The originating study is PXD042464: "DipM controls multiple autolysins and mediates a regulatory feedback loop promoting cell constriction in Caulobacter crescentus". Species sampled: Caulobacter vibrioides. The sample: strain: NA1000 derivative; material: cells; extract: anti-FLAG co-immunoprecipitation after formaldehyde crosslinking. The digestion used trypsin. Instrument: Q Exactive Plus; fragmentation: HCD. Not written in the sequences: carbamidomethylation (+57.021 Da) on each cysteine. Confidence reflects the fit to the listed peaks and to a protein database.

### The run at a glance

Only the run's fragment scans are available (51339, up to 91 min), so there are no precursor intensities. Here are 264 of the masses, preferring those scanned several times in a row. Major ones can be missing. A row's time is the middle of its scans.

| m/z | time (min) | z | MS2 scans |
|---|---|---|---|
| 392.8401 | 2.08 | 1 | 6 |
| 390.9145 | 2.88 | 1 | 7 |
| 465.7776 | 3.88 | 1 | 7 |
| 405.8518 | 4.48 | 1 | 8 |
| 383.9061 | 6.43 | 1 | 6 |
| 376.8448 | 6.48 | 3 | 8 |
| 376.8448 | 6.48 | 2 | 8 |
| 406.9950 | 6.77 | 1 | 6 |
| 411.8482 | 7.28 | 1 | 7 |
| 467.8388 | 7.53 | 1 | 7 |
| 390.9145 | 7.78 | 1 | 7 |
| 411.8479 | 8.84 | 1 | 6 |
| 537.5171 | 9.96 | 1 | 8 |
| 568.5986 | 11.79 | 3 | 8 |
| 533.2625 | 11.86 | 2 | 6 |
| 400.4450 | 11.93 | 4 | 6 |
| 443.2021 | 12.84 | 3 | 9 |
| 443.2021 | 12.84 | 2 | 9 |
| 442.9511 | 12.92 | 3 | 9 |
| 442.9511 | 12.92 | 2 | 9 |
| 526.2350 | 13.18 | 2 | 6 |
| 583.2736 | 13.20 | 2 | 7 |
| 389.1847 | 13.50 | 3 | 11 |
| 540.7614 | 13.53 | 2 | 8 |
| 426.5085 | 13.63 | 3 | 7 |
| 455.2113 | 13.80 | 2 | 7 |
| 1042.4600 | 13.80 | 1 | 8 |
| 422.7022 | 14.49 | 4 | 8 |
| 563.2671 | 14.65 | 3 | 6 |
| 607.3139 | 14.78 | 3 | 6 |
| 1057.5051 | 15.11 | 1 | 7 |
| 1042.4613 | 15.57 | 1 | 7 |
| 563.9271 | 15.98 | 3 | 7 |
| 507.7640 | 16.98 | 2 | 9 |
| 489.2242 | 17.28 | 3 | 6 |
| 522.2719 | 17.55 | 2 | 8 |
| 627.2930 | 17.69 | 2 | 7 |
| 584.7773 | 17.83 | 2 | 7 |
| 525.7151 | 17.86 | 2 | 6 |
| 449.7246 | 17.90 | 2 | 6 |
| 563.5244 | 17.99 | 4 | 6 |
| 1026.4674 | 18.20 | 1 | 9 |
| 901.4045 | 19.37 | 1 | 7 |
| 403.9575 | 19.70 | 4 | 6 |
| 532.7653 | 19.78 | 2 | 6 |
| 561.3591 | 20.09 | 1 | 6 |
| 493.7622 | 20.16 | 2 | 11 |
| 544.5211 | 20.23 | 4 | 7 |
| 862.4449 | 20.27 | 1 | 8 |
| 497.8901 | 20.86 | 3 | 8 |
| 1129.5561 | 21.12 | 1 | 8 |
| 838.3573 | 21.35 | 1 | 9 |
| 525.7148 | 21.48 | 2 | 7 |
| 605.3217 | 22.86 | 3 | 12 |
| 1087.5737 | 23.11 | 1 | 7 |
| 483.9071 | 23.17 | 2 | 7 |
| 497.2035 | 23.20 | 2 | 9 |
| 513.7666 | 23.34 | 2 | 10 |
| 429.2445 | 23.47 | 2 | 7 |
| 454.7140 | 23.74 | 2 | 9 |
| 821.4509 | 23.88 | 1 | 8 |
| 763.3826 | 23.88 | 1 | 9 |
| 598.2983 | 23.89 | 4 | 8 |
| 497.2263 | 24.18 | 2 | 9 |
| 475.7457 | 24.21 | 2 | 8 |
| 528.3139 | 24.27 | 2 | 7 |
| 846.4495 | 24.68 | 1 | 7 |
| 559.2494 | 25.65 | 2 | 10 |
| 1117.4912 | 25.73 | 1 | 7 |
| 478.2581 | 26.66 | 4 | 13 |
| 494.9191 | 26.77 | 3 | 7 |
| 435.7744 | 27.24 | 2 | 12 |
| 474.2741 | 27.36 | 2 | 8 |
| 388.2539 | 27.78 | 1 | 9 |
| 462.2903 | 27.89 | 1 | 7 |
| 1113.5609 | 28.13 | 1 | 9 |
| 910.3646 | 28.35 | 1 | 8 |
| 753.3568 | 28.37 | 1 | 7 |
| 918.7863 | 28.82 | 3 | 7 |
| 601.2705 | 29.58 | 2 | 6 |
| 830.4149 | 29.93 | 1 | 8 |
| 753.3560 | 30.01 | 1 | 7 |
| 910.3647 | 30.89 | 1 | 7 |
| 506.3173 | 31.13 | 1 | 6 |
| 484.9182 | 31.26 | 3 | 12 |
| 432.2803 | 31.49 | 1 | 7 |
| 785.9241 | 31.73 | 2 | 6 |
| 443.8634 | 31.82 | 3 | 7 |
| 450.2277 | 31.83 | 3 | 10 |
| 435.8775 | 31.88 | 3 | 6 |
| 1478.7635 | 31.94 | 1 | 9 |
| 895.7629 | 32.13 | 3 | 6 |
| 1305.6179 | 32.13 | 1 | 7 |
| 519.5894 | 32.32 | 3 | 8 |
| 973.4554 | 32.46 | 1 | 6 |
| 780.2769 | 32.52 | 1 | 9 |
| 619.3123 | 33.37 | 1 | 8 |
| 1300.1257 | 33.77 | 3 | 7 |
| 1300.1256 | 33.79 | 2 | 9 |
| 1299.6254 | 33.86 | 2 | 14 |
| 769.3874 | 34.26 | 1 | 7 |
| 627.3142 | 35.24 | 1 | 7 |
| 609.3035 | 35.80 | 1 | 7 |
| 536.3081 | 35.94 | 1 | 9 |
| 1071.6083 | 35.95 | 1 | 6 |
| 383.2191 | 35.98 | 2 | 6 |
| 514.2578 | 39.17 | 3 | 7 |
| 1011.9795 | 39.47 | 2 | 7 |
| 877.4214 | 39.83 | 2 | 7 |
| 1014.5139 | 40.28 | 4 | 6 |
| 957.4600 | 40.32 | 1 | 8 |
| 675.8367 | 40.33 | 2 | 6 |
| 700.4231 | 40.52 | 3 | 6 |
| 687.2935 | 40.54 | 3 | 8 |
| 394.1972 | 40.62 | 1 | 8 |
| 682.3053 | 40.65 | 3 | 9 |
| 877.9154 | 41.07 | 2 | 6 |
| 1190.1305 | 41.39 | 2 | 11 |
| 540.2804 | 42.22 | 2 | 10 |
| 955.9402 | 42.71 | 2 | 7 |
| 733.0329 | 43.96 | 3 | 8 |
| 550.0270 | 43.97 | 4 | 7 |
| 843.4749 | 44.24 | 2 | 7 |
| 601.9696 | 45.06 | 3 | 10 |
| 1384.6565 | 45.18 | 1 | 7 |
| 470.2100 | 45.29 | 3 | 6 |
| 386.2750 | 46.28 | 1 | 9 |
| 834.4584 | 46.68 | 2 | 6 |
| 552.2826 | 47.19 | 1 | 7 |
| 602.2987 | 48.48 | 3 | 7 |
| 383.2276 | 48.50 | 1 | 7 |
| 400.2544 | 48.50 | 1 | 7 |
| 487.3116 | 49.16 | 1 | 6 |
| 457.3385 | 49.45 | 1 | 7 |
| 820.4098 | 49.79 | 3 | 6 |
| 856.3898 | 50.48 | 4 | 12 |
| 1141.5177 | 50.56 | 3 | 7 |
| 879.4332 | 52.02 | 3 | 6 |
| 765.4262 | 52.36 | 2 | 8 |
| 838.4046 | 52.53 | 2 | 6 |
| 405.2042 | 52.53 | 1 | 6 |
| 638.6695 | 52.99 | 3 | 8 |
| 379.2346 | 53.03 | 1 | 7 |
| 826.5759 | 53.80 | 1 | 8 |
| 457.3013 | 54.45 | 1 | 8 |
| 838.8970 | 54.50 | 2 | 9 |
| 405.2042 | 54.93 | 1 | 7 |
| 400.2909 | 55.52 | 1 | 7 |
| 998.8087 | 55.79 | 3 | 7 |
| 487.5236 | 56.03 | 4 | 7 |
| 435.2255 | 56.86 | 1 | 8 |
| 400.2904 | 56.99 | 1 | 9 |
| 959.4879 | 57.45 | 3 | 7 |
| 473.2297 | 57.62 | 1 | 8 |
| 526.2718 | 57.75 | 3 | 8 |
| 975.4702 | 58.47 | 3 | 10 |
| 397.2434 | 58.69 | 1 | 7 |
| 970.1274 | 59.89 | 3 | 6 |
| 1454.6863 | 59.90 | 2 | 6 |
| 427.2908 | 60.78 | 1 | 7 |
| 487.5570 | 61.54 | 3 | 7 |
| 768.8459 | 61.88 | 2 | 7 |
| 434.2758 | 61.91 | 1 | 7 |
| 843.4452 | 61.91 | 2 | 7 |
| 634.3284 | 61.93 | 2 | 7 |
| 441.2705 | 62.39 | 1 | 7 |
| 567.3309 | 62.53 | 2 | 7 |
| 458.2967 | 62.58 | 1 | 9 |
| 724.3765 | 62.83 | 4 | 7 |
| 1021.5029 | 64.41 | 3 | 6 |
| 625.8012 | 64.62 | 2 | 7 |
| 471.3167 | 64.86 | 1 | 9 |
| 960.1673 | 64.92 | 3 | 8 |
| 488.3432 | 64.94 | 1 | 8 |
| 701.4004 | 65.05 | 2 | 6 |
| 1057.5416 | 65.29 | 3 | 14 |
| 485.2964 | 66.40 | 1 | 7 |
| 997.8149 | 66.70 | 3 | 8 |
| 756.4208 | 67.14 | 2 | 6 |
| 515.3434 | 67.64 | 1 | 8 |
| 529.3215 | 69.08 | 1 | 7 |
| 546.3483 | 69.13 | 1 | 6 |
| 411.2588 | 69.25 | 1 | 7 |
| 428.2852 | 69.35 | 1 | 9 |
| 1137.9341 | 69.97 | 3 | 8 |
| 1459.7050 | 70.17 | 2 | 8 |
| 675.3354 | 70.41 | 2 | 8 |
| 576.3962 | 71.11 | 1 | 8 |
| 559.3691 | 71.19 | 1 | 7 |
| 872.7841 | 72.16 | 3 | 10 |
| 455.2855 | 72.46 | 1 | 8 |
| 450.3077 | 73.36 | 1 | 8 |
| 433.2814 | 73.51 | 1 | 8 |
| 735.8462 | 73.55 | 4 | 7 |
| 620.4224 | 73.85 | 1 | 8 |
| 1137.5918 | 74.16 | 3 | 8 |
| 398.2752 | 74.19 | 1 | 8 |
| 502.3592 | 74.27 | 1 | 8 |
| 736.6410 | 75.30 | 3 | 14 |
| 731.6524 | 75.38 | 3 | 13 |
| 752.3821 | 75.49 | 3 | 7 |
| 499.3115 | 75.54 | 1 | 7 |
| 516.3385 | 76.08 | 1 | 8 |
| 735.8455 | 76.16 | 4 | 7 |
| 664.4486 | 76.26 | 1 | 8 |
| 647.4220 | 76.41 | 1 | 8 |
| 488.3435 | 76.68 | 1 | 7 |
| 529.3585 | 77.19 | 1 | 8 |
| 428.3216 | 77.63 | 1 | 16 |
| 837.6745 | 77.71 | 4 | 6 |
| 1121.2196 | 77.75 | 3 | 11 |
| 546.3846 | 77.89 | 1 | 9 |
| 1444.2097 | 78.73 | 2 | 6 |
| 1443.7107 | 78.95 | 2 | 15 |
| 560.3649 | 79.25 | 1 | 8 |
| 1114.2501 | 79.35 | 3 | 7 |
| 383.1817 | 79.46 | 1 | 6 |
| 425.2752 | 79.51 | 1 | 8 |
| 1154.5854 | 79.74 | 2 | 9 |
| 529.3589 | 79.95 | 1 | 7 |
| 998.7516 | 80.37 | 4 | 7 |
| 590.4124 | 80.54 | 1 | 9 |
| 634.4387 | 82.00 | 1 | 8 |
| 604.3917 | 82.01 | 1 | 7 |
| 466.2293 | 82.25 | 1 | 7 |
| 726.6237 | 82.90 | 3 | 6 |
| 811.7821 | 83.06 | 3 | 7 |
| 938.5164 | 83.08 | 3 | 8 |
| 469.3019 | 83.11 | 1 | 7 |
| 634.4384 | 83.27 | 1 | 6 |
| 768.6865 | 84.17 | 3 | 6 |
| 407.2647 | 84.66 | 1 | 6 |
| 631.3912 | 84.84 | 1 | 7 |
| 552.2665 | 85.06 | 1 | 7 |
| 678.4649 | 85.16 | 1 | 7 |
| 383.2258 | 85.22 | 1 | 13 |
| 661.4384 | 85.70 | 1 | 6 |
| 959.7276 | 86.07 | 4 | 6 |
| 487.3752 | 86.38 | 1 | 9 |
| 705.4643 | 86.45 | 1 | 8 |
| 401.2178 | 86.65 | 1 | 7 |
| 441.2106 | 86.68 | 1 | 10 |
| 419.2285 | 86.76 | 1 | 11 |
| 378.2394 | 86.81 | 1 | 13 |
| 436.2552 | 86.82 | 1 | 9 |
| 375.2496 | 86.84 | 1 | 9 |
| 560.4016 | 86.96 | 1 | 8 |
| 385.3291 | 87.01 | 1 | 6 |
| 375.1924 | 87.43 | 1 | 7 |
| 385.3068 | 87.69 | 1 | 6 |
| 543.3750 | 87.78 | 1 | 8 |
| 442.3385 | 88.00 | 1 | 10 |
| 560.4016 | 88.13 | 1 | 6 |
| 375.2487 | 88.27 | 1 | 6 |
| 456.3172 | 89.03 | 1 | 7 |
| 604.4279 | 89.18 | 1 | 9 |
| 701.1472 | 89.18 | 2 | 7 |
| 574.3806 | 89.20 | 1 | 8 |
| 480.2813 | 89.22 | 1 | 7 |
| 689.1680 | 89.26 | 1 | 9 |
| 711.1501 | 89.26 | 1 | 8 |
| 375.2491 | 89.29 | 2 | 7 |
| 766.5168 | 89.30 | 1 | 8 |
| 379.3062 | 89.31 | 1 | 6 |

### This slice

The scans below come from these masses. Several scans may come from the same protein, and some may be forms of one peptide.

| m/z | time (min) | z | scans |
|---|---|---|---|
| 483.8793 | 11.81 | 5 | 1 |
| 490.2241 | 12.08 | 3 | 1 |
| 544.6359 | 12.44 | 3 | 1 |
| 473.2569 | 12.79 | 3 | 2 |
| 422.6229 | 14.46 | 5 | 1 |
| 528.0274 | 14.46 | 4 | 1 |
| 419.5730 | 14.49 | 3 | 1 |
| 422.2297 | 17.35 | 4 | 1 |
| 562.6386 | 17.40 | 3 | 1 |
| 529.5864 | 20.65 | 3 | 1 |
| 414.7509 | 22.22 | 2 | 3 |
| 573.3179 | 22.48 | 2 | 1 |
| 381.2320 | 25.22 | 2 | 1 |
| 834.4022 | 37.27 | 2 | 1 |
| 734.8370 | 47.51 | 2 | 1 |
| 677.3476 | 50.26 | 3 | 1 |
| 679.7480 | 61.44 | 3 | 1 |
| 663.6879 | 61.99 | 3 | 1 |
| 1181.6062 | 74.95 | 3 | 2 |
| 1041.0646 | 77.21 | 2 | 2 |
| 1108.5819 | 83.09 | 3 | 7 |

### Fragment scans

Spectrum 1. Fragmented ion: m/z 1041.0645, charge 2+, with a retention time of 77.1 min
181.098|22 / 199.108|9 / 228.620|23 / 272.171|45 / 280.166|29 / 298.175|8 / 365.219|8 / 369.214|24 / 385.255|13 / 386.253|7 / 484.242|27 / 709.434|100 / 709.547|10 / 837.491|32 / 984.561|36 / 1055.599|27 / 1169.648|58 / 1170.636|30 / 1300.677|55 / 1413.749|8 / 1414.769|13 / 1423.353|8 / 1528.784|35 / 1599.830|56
Matched peaks: int PT-18 at 181.098, int PT at 199.108, y2 at 272.171, int PTV-18 at 280.166, int PTV at 298.175, b4-18 at 365.219, int APTV at 369.214, y3 at 385.255, int PTVAD at 484.242, y7 at 709.434, y8 at 837.491, y9 at 984.561, y10 at 1055.599, y11 at 1169.648, y12 at 1300.677, y13 at 1413.749, y14 at 1528.784, y15 at 1599.830
Rank 1: IAPTVADLMNAFQPGAVIPR 99%

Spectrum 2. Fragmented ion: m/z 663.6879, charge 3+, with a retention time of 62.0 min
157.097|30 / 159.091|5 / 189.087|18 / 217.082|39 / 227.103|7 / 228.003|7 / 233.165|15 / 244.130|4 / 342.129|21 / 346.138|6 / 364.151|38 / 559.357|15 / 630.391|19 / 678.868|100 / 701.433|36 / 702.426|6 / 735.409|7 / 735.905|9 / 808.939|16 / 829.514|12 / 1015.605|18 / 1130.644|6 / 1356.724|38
Matched peaks: b2 at 157.097, imm. W at 159.091, int SE-28 at 189.087, int SE at 217.082, int PE at 227.103, b3 at 244.130, int PED at 342.129, int SEF-18 at 346.138, int SEF at 364.151, y5 at 559.357, y6 at 630.391, y12^2 at 678.868, y7 at 701.433, y13^2 at 735.409, y13^2 iso1 at 735.905, y14^2 at 808.939, y8 at 829.514, y9 at 1015.605, y10 at 1130.644, y12 at 1356.724
Rank 1: GVSEFLPEDWKAATLLGR 99%

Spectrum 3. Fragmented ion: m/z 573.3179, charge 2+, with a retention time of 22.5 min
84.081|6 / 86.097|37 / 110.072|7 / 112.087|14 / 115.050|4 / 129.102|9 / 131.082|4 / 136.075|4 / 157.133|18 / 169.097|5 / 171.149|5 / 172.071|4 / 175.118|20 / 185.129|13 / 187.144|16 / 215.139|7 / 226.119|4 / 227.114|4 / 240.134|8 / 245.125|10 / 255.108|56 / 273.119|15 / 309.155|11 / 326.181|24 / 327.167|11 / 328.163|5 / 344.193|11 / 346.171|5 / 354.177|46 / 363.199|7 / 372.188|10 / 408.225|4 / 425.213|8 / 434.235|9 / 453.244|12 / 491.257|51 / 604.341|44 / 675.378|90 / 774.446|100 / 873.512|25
Matched peaks: imm. L/I at 86.097, imm. R-17 at 112.087, b2 at 115.050, int AI-28 at 157.133, b3 at 172.071, y1 at 175.118, int AI at 185.129, a4 at 245.125, b4-18 at 255.108, b4 at 273.119, a5 at 344.193, y3-17 at 346.171, b5-18 at 354.177, y3 at 363.199, b5 at 372.188, y4 at 434.235, b6-18 at 453.244, y5 at 491.257, y6 at 604.341, y7 at 675.378, y8 at 774.446, y9 at 873.512
Rank 1: GGGTVVAIGASTR 99%

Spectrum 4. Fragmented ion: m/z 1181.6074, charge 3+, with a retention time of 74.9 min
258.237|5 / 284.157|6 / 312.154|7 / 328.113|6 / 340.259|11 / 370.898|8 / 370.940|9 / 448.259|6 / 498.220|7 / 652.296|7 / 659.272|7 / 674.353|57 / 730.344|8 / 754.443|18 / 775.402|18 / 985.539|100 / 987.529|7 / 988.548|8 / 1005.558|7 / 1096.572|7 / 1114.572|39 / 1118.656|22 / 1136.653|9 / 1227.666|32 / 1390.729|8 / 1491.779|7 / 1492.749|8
Matched peaks: int PDV at 312.154, int DPD at 328.113, b3 at 340.259, y4 at 448.259, int PDVAD at 498.220, y6 at 674.353, b7 at 754.443, y7 at 775.402, y9 at 985.539, y10-18 at 1096.572, y10 at 1114.572, b11-18 at 1118.656, y11 at 1227.666, y12 at 1390.729, y13 at 1491.779
Rank 1: IILVNSNPATIMTDPDVADATYIEPITPEMVAK 90%

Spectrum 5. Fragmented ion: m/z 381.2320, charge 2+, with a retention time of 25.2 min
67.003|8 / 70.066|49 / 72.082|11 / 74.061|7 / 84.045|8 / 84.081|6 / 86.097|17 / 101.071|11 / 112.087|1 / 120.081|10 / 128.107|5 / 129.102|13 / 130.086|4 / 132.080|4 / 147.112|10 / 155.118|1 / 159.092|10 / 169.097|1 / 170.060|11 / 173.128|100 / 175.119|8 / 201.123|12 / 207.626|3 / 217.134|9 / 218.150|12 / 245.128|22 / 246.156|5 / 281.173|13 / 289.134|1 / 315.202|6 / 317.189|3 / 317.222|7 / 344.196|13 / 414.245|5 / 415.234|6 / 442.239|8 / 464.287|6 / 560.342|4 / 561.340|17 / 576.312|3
Matched peaks: imm. P at 70.066, imm. V at 72.082, a1 at 74.061, imm. K-17 at 84.081, imm. F at 120.081, y1-18 at 129.102, y1-17 at 130.086, y1 at 147.112, a2 at 173.128, b2 at 201.123, int PF-28 at 217.134, y2 at 218.150, int PF at 245.128, y5^2 at 281.173, y3 at 317.222, int VPF at 344.196, int PFVA at 415.234, y4 at 464.287, y5 at 561.340
Rank 1: TVPFVAK 99%

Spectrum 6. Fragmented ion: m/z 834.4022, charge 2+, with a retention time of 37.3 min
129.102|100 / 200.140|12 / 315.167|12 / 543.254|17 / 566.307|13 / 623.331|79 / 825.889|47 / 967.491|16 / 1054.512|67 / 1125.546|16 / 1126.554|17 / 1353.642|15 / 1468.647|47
Matched peaks: b2 at 200.140, b3 at 315.167, b5 at 543.254, y4 at 566.307, y5 at 623.331, parent-17^2 at 825.889, y8 at 967.491, y9 at 1054.512, y10 at 1125.546, y10 iso1 at 1126.554, y12 at 1353.642, y13 at 1468.647
Rank 1: AKDNNASCAIGPFFR 99%

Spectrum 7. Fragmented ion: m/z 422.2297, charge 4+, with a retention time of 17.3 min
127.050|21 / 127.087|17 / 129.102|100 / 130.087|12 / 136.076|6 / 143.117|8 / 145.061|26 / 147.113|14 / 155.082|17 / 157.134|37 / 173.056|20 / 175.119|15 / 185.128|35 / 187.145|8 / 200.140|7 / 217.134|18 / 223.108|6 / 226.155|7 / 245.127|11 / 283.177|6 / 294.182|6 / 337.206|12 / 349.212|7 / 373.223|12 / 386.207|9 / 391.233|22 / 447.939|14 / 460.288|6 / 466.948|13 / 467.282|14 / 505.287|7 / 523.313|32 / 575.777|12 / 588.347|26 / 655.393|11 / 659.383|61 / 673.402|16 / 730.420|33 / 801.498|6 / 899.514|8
Matched peaks: y1-18 at 129.102, y1-17 at 130.087, a2 at 145.061, y1 at 147.113, b2 at 173.056, int KGP at 283.177, y2 at 294.182, y6^2 at 337.206, y9^3 at 349.212, y3-18 at 373.223, y3 at 391.233, y12^3 at 447.939, y13^3 at 466.948, y13^3 iso1 at 467.282, y14^3 at 505.287, y9^2 at 523.313, b12-17^2 at 575.777, int PFKGPK at 655.393, y6 at 673.402, y7 at 801.498
Rank 1: DGDGPAKPFKGPKPFK 99%

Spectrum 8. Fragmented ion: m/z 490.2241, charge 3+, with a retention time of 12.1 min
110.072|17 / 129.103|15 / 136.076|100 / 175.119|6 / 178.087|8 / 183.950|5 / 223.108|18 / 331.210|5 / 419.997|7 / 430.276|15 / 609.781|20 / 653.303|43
Matched peaks: imm. Y at 136.076, y1 at 175.119, a2 at 223.108, y3 at 331.210, y4 at 430.276, y11^2 at 609.781, y12^2 at 653.303
Rank 1: YSGCRDNADVVGR 90%

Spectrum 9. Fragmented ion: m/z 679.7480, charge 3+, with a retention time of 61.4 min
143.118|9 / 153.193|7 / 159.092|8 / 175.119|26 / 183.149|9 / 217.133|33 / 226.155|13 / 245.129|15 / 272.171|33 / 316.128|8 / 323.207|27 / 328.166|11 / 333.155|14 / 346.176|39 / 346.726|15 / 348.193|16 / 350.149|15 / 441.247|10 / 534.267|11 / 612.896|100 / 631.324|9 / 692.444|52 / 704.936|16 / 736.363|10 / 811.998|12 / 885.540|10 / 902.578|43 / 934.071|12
Matched peaks: a2 at 143.118, y1 at 175.119, int PF-28 at 217.133, int PK at 226.155, int PF at 245.129, int PPK at 323.207, int PFT-18 at 328.166, int PFT at 346.176, y6^2 at 346.726, y11^2 at 612.896, y6 at 692.444, y13^2 at 704.936, y15^2 at 811.998, y16^2 at 885.540, y8 at 902.578, y17^2 at 934.071
Rank 1: VAPFTLPSPPKPLPPPLIR 90%

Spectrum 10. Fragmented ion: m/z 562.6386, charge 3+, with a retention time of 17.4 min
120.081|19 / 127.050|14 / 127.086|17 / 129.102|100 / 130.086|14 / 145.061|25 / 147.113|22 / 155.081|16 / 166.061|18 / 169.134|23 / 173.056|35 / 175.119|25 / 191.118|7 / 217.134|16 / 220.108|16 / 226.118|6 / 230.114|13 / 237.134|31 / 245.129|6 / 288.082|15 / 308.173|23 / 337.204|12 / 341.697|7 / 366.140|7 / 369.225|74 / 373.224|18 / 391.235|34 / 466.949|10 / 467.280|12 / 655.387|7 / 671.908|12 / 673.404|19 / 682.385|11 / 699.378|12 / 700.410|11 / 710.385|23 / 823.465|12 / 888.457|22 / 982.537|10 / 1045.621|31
Same neutral mass as scan 7, in a different charge state and at about the same time. The peaks in common include scan 7's b2, y1, y3, y6, y6^2 and y13^3.
Matched peaks: imm. F at 120.081, y1-18 at 129.102, y1-17 at 130.086, a2 at 145.061, y1 at 147.113, b2 at 173.056, int GPA at 226.118, b3 at 288.082, y6^2 at 337.204, y3-18 at 373.224, y3 at 391.235, y13^3 at 466.949, y13^3 iso1 at 467.280, y6 at 673.404, y9 at 1045.621
Rank 1: DGDGPAKPFKGPKPFK 90%

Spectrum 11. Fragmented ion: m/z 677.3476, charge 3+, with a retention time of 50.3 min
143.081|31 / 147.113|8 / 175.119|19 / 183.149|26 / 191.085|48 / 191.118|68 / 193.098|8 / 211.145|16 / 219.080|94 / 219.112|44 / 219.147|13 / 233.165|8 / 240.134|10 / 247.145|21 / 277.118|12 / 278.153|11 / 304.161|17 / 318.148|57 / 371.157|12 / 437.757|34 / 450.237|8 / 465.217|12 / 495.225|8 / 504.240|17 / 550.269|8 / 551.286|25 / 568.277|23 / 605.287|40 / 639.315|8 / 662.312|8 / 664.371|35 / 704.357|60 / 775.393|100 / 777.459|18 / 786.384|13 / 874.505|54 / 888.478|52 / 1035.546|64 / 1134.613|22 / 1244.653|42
Matched peaks: y1 at 147.113, a2 at 191.118, b2 at 219.112, y2 at 278.153, int PGSE at 371.157, y8^2 at 437.757, y4 at 450.237, b4 at 495.225, y5 at 551.286, int FEKY at 568.277, y6 at 664.371, y13^2 at 704.357, y7 at 777.459, b6 at 786.384, y8 at 874.505, y12 at 1244.653
Rank 1: FAFEKYPGSEPLLTTAMK 99%
Probably co-isolated: SMVFLAVTAEER, 2+, precursor 676.85. Ions: y1 at 175.119, b2 at 219.080, y2 at 304.161, b3 at 318.148, b4 at 465.217, y4 at 504.240, y5 at 605.287, y7 at 775.393, y8 at 888.478, y9 at 1035.546, y10 at 1134.613

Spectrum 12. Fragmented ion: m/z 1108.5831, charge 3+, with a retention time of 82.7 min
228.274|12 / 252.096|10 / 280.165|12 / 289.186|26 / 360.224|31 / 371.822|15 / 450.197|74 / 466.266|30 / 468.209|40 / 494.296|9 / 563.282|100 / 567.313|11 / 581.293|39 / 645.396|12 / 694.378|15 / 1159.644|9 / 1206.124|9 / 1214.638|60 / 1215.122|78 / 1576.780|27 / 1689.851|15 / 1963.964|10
Matched peaks: nothing assigned
Rank 1: unassigned

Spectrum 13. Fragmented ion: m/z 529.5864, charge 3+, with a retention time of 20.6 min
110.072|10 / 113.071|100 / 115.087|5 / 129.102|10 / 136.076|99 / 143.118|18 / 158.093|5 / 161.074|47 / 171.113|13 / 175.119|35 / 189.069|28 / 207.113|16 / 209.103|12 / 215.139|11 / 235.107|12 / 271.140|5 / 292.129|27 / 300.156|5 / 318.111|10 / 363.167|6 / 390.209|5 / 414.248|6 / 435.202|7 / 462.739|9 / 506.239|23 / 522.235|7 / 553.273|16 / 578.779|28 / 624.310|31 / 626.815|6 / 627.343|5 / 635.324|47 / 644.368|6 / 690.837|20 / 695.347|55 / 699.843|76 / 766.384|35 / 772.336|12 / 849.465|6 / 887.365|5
Matched peaks: imm. H at 110.072, y1-17 at 158.093, a2 at 161.074, y1 at 175.119, b2 at 189.069, b3 at 318.111, y3 at 435.202, y4 at 506.239, y8^2 at 522.235, y9^2 at 578.779, y10-17^2 at 626.815, y10^2 at 635.324, y11-18^2 at 690.837, y11^2 at 699.843, y6 at 772.336, y7 at 887.365
Rank 1: GMEIIRDHEAMER 99%
Probably co-isolated: GAYAAAYNTR, 2+, precursor 529.26. Ions: b3 at 292.129, b4 at 363.167, y3 at 390.209, y4 at 553.273, y5 at 624.310, y6 at 695.347, y7 at 766.384

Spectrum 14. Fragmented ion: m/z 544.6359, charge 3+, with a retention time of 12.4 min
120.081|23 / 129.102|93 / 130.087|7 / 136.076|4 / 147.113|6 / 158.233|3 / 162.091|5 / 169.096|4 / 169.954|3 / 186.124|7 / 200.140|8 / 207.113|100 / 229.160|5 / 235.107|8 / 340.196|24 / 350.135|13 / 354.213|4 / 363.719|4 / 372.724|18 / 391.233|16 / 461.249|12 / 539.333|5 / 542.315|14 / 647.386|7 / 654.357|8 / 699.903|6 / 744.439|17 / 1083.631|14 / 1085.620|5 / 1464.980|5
Matched peaks: imm. F at 120.081, y1-18 at 129.102, y1-17 at 130.087, y1 at 147.113, int PA at 169.096, int GK at 186.124, int AK at 200.140, a2 at 207.113, b2 at 235.107, int KPGG at 340.196, b3 at 350.135, int AKPG at 354.213, y7^2 at 372.724, y3 at 391.233, y11^2 at 542.315, y6 at 647.386, y7 at 744.439, y11 at 1083.631
Rank 1: SFDAKPGGKPAGKPFK 90%

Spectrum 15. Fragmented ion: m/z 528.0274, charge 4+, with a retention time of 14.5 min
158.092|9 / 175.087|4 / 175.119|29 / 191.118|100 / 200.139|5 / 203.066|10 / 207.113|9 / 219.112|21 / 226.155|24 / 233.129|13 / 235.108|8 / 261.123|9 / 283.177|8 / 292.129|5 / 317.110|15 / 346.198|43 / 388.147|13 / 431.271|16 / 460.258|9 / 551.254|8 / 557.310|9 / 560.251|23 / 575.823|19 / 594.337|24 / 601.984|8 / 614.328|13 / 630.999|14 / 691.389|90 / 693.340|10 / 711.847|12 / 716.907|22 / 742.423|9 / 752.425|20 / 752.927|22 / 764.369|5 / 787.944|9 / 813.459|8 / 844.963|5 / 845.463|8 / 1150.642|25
Matched peaks: y1-17 at 158.092, y1 at 175.119, a2 at 191.118, int AK at 200.139, int SD at 203.066, int FS-28 at 207.113, b2 at 219.112, int PK at 226.155, int PY-28 at 233.129, int FS at 235.108, int PY at 261.123, int GPK at 283.177, int YAG at 292.129, int SDN at 317.110, y6^2 at 346.198, int SDNA at 388.147, y4 at 431.271, int KPYA at 460.258, int PKPYA at 557.310, y10^2 at 575.823, y5 at 594.337, y17^3 at 601.984, y18^3 at 630.999, y6 at 691.389, y13^2 at 716.907, y14^2 at 752.425, y14^2 iso1 at 752.927, y15^2 at 787.944, y16^2 at 844.963, y16^2 iso1 at 845.463, y10 at 1150.642
Rank 1: AFSDNAAGPKPYAKPYAGKR 99%

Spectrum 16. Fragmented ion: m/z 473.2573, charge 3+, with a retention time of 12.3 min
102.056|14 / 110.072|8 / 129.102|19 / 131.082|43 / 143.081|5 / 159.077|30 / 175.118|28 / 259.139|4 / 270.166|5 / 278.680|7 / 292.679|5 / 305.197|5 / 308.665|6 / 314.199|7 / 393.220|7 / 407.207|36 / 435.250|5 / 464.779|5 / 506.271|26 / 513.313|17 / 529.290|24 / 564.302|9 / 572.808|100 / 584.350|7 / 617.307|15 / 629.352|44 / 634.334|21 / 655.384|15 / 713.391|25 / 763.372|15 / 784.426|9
Matched peaks: imm. E at 102.056, y1 at 175.118, y2-17 at 259.139, b5^2 at 292.679, y5-18^2 at 308.665, y3 at 407.207, y4 at 506.271, b4 at 513.313, b5 at 584.350, y5-17 at 617.307, y5 at 634.334, b6 at 655.384, y6 at 763.372, b7 at 784.426
Rank 1: RKVEAAEQVMTR 99%

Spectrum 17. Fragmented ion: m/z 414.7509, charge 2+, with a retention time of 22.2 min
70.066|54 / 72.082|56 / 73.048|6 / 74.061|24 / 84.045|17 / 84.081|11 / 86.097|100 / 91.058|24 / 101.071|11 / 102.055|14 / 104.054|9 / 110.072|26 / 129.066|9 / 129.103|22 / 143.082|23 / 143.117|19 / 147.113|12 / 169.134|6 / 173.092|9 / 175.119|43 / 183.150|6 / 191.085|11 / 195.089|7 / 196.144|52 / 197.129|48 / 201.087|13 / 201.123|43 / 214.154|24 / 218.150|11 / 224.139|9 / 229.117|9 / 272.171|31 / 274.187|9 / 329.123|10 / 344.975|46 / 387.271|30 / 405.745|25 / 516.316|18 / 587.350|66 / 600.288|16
Matched peaks: imm. V at 72.082, imm. E-18 at 84.045, imm. L/I at 86.097, a1 at 101.071, imm. E at 102.055, y1 at 175.119, a2 at 214.154, b2-18 at 224.139, y2 at 274.187, y3 at 387.271, parent-18^2 at 405.745, y4 at 516.316, y5 at 587.350
Rank 1: QIAEIVR 99%

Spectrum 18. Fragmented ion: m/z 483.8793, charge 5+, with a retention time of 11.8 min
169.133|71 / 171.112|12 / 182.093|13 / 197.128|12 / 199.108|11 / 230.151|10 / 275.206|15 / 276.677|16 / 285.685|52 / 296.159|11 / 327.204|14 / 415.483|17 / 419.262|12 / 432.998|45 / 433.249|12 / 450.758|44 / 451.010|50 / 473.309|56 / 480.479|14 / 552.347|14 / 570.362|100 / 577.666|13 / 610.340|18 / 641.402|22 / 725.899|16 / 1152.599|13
Matched peaks: int PV-28 at 169.133, int AV at 171.112, b2-18 at 182.093, int PV at 197.128, int PT at 199.108, int TK at 230.151, y2 at 275.206, y5-18^2 at 276.677, y5^2 at 285.685, int PPT at 296.159, int KPT at 327.204, y8^2 at 419.262, y4 at 473.309, parent-17^5 at 480.479, y5-18 at 552.347, y5 at 570.362, y6 at 641.402, b13^2 at 725.899
Rank 1: QAVKPTQVSREPEKPVAPPTKK 90%

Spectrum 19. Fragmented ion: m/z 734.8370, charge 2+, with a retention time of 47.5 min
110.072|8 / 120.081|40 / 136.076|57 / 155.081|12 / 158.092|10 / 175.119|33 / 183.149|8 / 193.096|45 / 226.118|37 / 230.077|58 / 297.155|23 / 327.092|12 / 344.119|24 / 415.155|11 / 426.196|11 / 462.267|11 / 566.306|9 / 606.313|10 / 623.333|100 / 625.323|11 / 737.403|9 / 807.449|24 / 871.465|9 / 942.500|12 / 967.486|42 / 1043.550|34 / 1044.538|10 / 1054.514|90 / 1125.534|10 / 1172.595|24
Compared with scan 6, this peptide measures about 199.13 Da lighter. Recurring here: scan 6's y4, y5, y8, y9 and y10. Moved by the same mass: scan 6's b5 to 344.119 (b3 here).
Matched peaks: imm. F at 120.081, int GP at 155.081, y1-17 at 158.092, y1 at 175.119, b2 at 230.077, b3-17 at 327.092, b3 at 344.119, b4 at 415.155, y4 at 566.306, y5-17 at 606.313, y5 at 623.333, y7 at 807.449, y8 at 967.486, y9 at 1054.514, y10 at 1125.534
Rank 1: DNNASCAIGPFFR 99%

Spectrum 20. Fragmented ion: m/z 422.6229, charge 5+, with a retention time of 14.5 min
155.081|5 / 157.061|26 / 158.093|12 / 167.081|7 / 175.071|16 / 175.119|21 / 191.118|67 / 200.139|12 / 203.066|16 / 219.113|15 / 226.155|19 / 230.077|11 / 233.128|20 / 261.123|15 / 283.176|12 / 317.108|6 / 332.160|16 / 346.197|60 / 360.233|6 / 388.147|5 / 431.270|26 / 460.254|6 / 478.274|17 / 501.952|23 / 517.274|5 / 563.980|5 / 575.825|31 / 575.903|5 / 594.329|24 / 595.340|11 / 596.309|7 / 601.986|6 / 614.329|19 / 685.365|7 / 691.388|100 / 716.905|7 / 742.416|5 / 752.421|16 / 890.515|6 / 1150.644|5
Same neutral mass as scan 15, at another charge and at about the same time. Shared peaks include that scan's y5, y6, y6^2, y10, y10^2, y13^2, y14^2 and y17^3.
Matched peaks: int GP at 155.081, y1-17 at 158.093, int SD-28 at 175.071, y1 at 175.119, a2 at 191.118, int AK at 200.139, int SD at 203.066, b2 at 219.113, int PK at 226.155, int DN at 230.077, int PY-28 at 233.128, int PY at 261.123, int GPK at 283.176, int SDN at 317.108, int PYA at 332.160, y6^2 at 346.197, y3 at 360.233, int SDNA at 388.147, y4 at 431.270, int KPYA at 460.254, y13^3 at 478.274, y14^3 at 501.952, int PYAGK at 517.274, y10^2 at 575.825, y5 at 594.329, y17^3 at 601.986, y6 at 691.388, y13^2 at 716.905, y14^2 at 752.421, y8 at 890.515, y10 at 1150.644
Rank 1: AFSDNAAGPKPYAKPYAGKR 99%

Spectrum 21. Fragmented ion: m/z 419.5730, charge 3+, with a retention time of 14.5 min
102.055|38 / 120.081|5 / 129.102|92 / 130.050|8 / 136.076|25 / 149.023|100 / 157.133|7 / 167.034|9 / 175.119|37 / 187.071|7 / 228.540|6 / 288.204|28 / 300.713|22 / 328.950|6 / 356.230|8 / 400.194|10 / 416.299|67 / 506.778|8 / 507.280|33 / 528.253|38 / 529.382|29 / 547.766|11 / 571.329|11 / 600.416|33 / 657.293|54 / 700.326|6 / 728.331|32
Matched peaks: imm. E at 102.055, y1 at 175.119, int DA at 187.071, y2 at 288.204, y5^2 at 300.713, y6-18^2 at 356.230, b4 at 400.194, y3 at 416.299, y10-17^2 at 506.778, b6 at 528.253, y4 at 529.382, y5 at 600.416, b7 at 657.293, b8 at 728.331
Rank 1: ARGDAGEALKIR 99%

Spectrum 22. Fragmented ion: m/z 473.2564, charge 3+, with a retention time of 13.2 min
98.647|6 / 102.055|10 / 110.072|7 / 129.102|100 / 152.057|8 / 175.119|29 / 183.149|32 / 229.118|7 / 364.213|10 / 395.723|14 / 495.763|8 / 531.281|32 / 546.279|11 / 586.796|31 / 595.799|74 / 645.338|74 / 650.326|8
Matched peaks: imm. E at 102.055, y1 at 175.119, int VE at 229.118, y6^2 at 395.723, y8^2 at 495.763, y9^2 at 531.281, y4-17 at 546.279, y10-18^2 at 586.796, y10^2 at 595.799, y11^2 at 645.338
Rank 1: KVEAAEQVMTRR 99%

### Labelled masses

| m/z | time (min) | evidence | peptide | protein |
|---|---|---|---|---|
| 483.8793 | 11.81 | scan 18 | QAVKPTQVSREPEKPVAPPTKK | ABC transporter ATP-binding protein (A0A0H3C913) |
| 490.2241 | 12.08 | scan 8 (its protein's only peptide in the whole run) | YSGCRDNADVVGR | Poly(3-hydroxyalkanoate) depolymerase (A0A0H3C6K1) (rests on one peptide) |
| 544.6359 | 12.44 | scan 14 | SFDAKPGGKPAGKPFK | DEAD-box RNA helicase-like protein (A0A0H3C896) |
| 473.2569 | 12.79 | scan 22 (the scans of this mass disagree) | KVEAAEQVMTRR | ABC transporter ATP-binding protein (A0A0H3C913) |
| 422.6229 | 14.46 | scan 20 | AFSDNAAGPKPYAKPYAGKR | DEAD-box RNA helicase-like protein (A0A0H3C896) |
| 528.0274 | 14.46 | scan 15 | AFSDNAAGPKPYAKPYAGKR | DEAD-box RNA helicase-like protein (A0A0H3C896) |
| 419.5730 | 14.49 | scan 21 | ARGDAGEALKIR | xylX |
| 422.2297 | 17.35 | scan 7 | DGDGPAKPFKGPKPFK | DEAD-box RNA helicase-like protein (A0A0H3C896) |
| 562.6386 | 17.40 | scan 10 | DGDGPAKPFKGPKPFK | DEAD-box RNA helicase-like protein (A0A0H3C896) |
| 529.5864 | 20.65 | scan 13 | GMEIIRDHEAMER | carB |
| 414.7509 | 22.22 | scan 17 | QIAEIVR | carB |
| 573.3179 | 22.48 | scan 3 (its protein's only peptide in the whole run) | GGGTVVAIGASTR | M14 peptidase-family protein (A0A0H3C6B8) (rests on one peptide) |
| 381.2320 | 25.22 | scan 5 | TVPFVAK | carB |
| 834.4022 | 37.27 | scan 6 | AKDNNASCAIGPFFR | xylX |
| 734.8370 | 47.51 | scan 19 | DNNASCAIGPFFR | xylX |
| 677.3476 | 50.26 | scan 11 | FAFEKYPGSEPLLTTAMK | carB |
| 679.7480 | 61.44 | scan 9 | VAPFTLPSPPKPLPPPLIR | ABC transporter ATP-binding protein (A0A0H3C913) |
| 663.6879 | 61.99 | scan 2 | GVSEFLPEDWKAATLLGR | xylX |
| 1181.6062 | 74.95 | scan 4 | IILVNSNPATIMTDPDVADATYIEPITPEMVAK | carB |
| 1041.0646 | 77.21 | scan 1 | IAPTVADLMNAFQPGAVIPR | xylX |
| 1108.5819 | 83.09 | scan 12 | unassigned | - |

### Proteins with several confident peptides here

- Scans 1, 2, 6, 19 and 21: 5 peptides of Fumarylacetoacetate hydrolase family protein (xylX, A0A0H3C4T2). These scans cover residues 2-19, 42-61, 117-128 and 242-256 of its 384 residues.
- Scans 4, 5, 11, 13 and 17: 5 peptides of Carbamoyl phosphate synthase large chain (carB, Q9A4D6). These scans cover residues 44-76, 362-379, 468-474, 736-748 and 866-872 of its 1099 residues.
- Scans 7, 10, 14, 15 and 20: 3 peptides of DEAD-box RNA helicase-like protein (CCNA_01546, A0A0H3C896). These scans cover residues 686-721 and 724-739 of its 741 residues.
- Scans 9, 16, 18 and 22: 4 peptides of ABC transporter ATP-binding protein (CCNA_01769, A0A0H3C913). These scans cover residues 293-311, 523-544 and 552-564 of its 621 residues.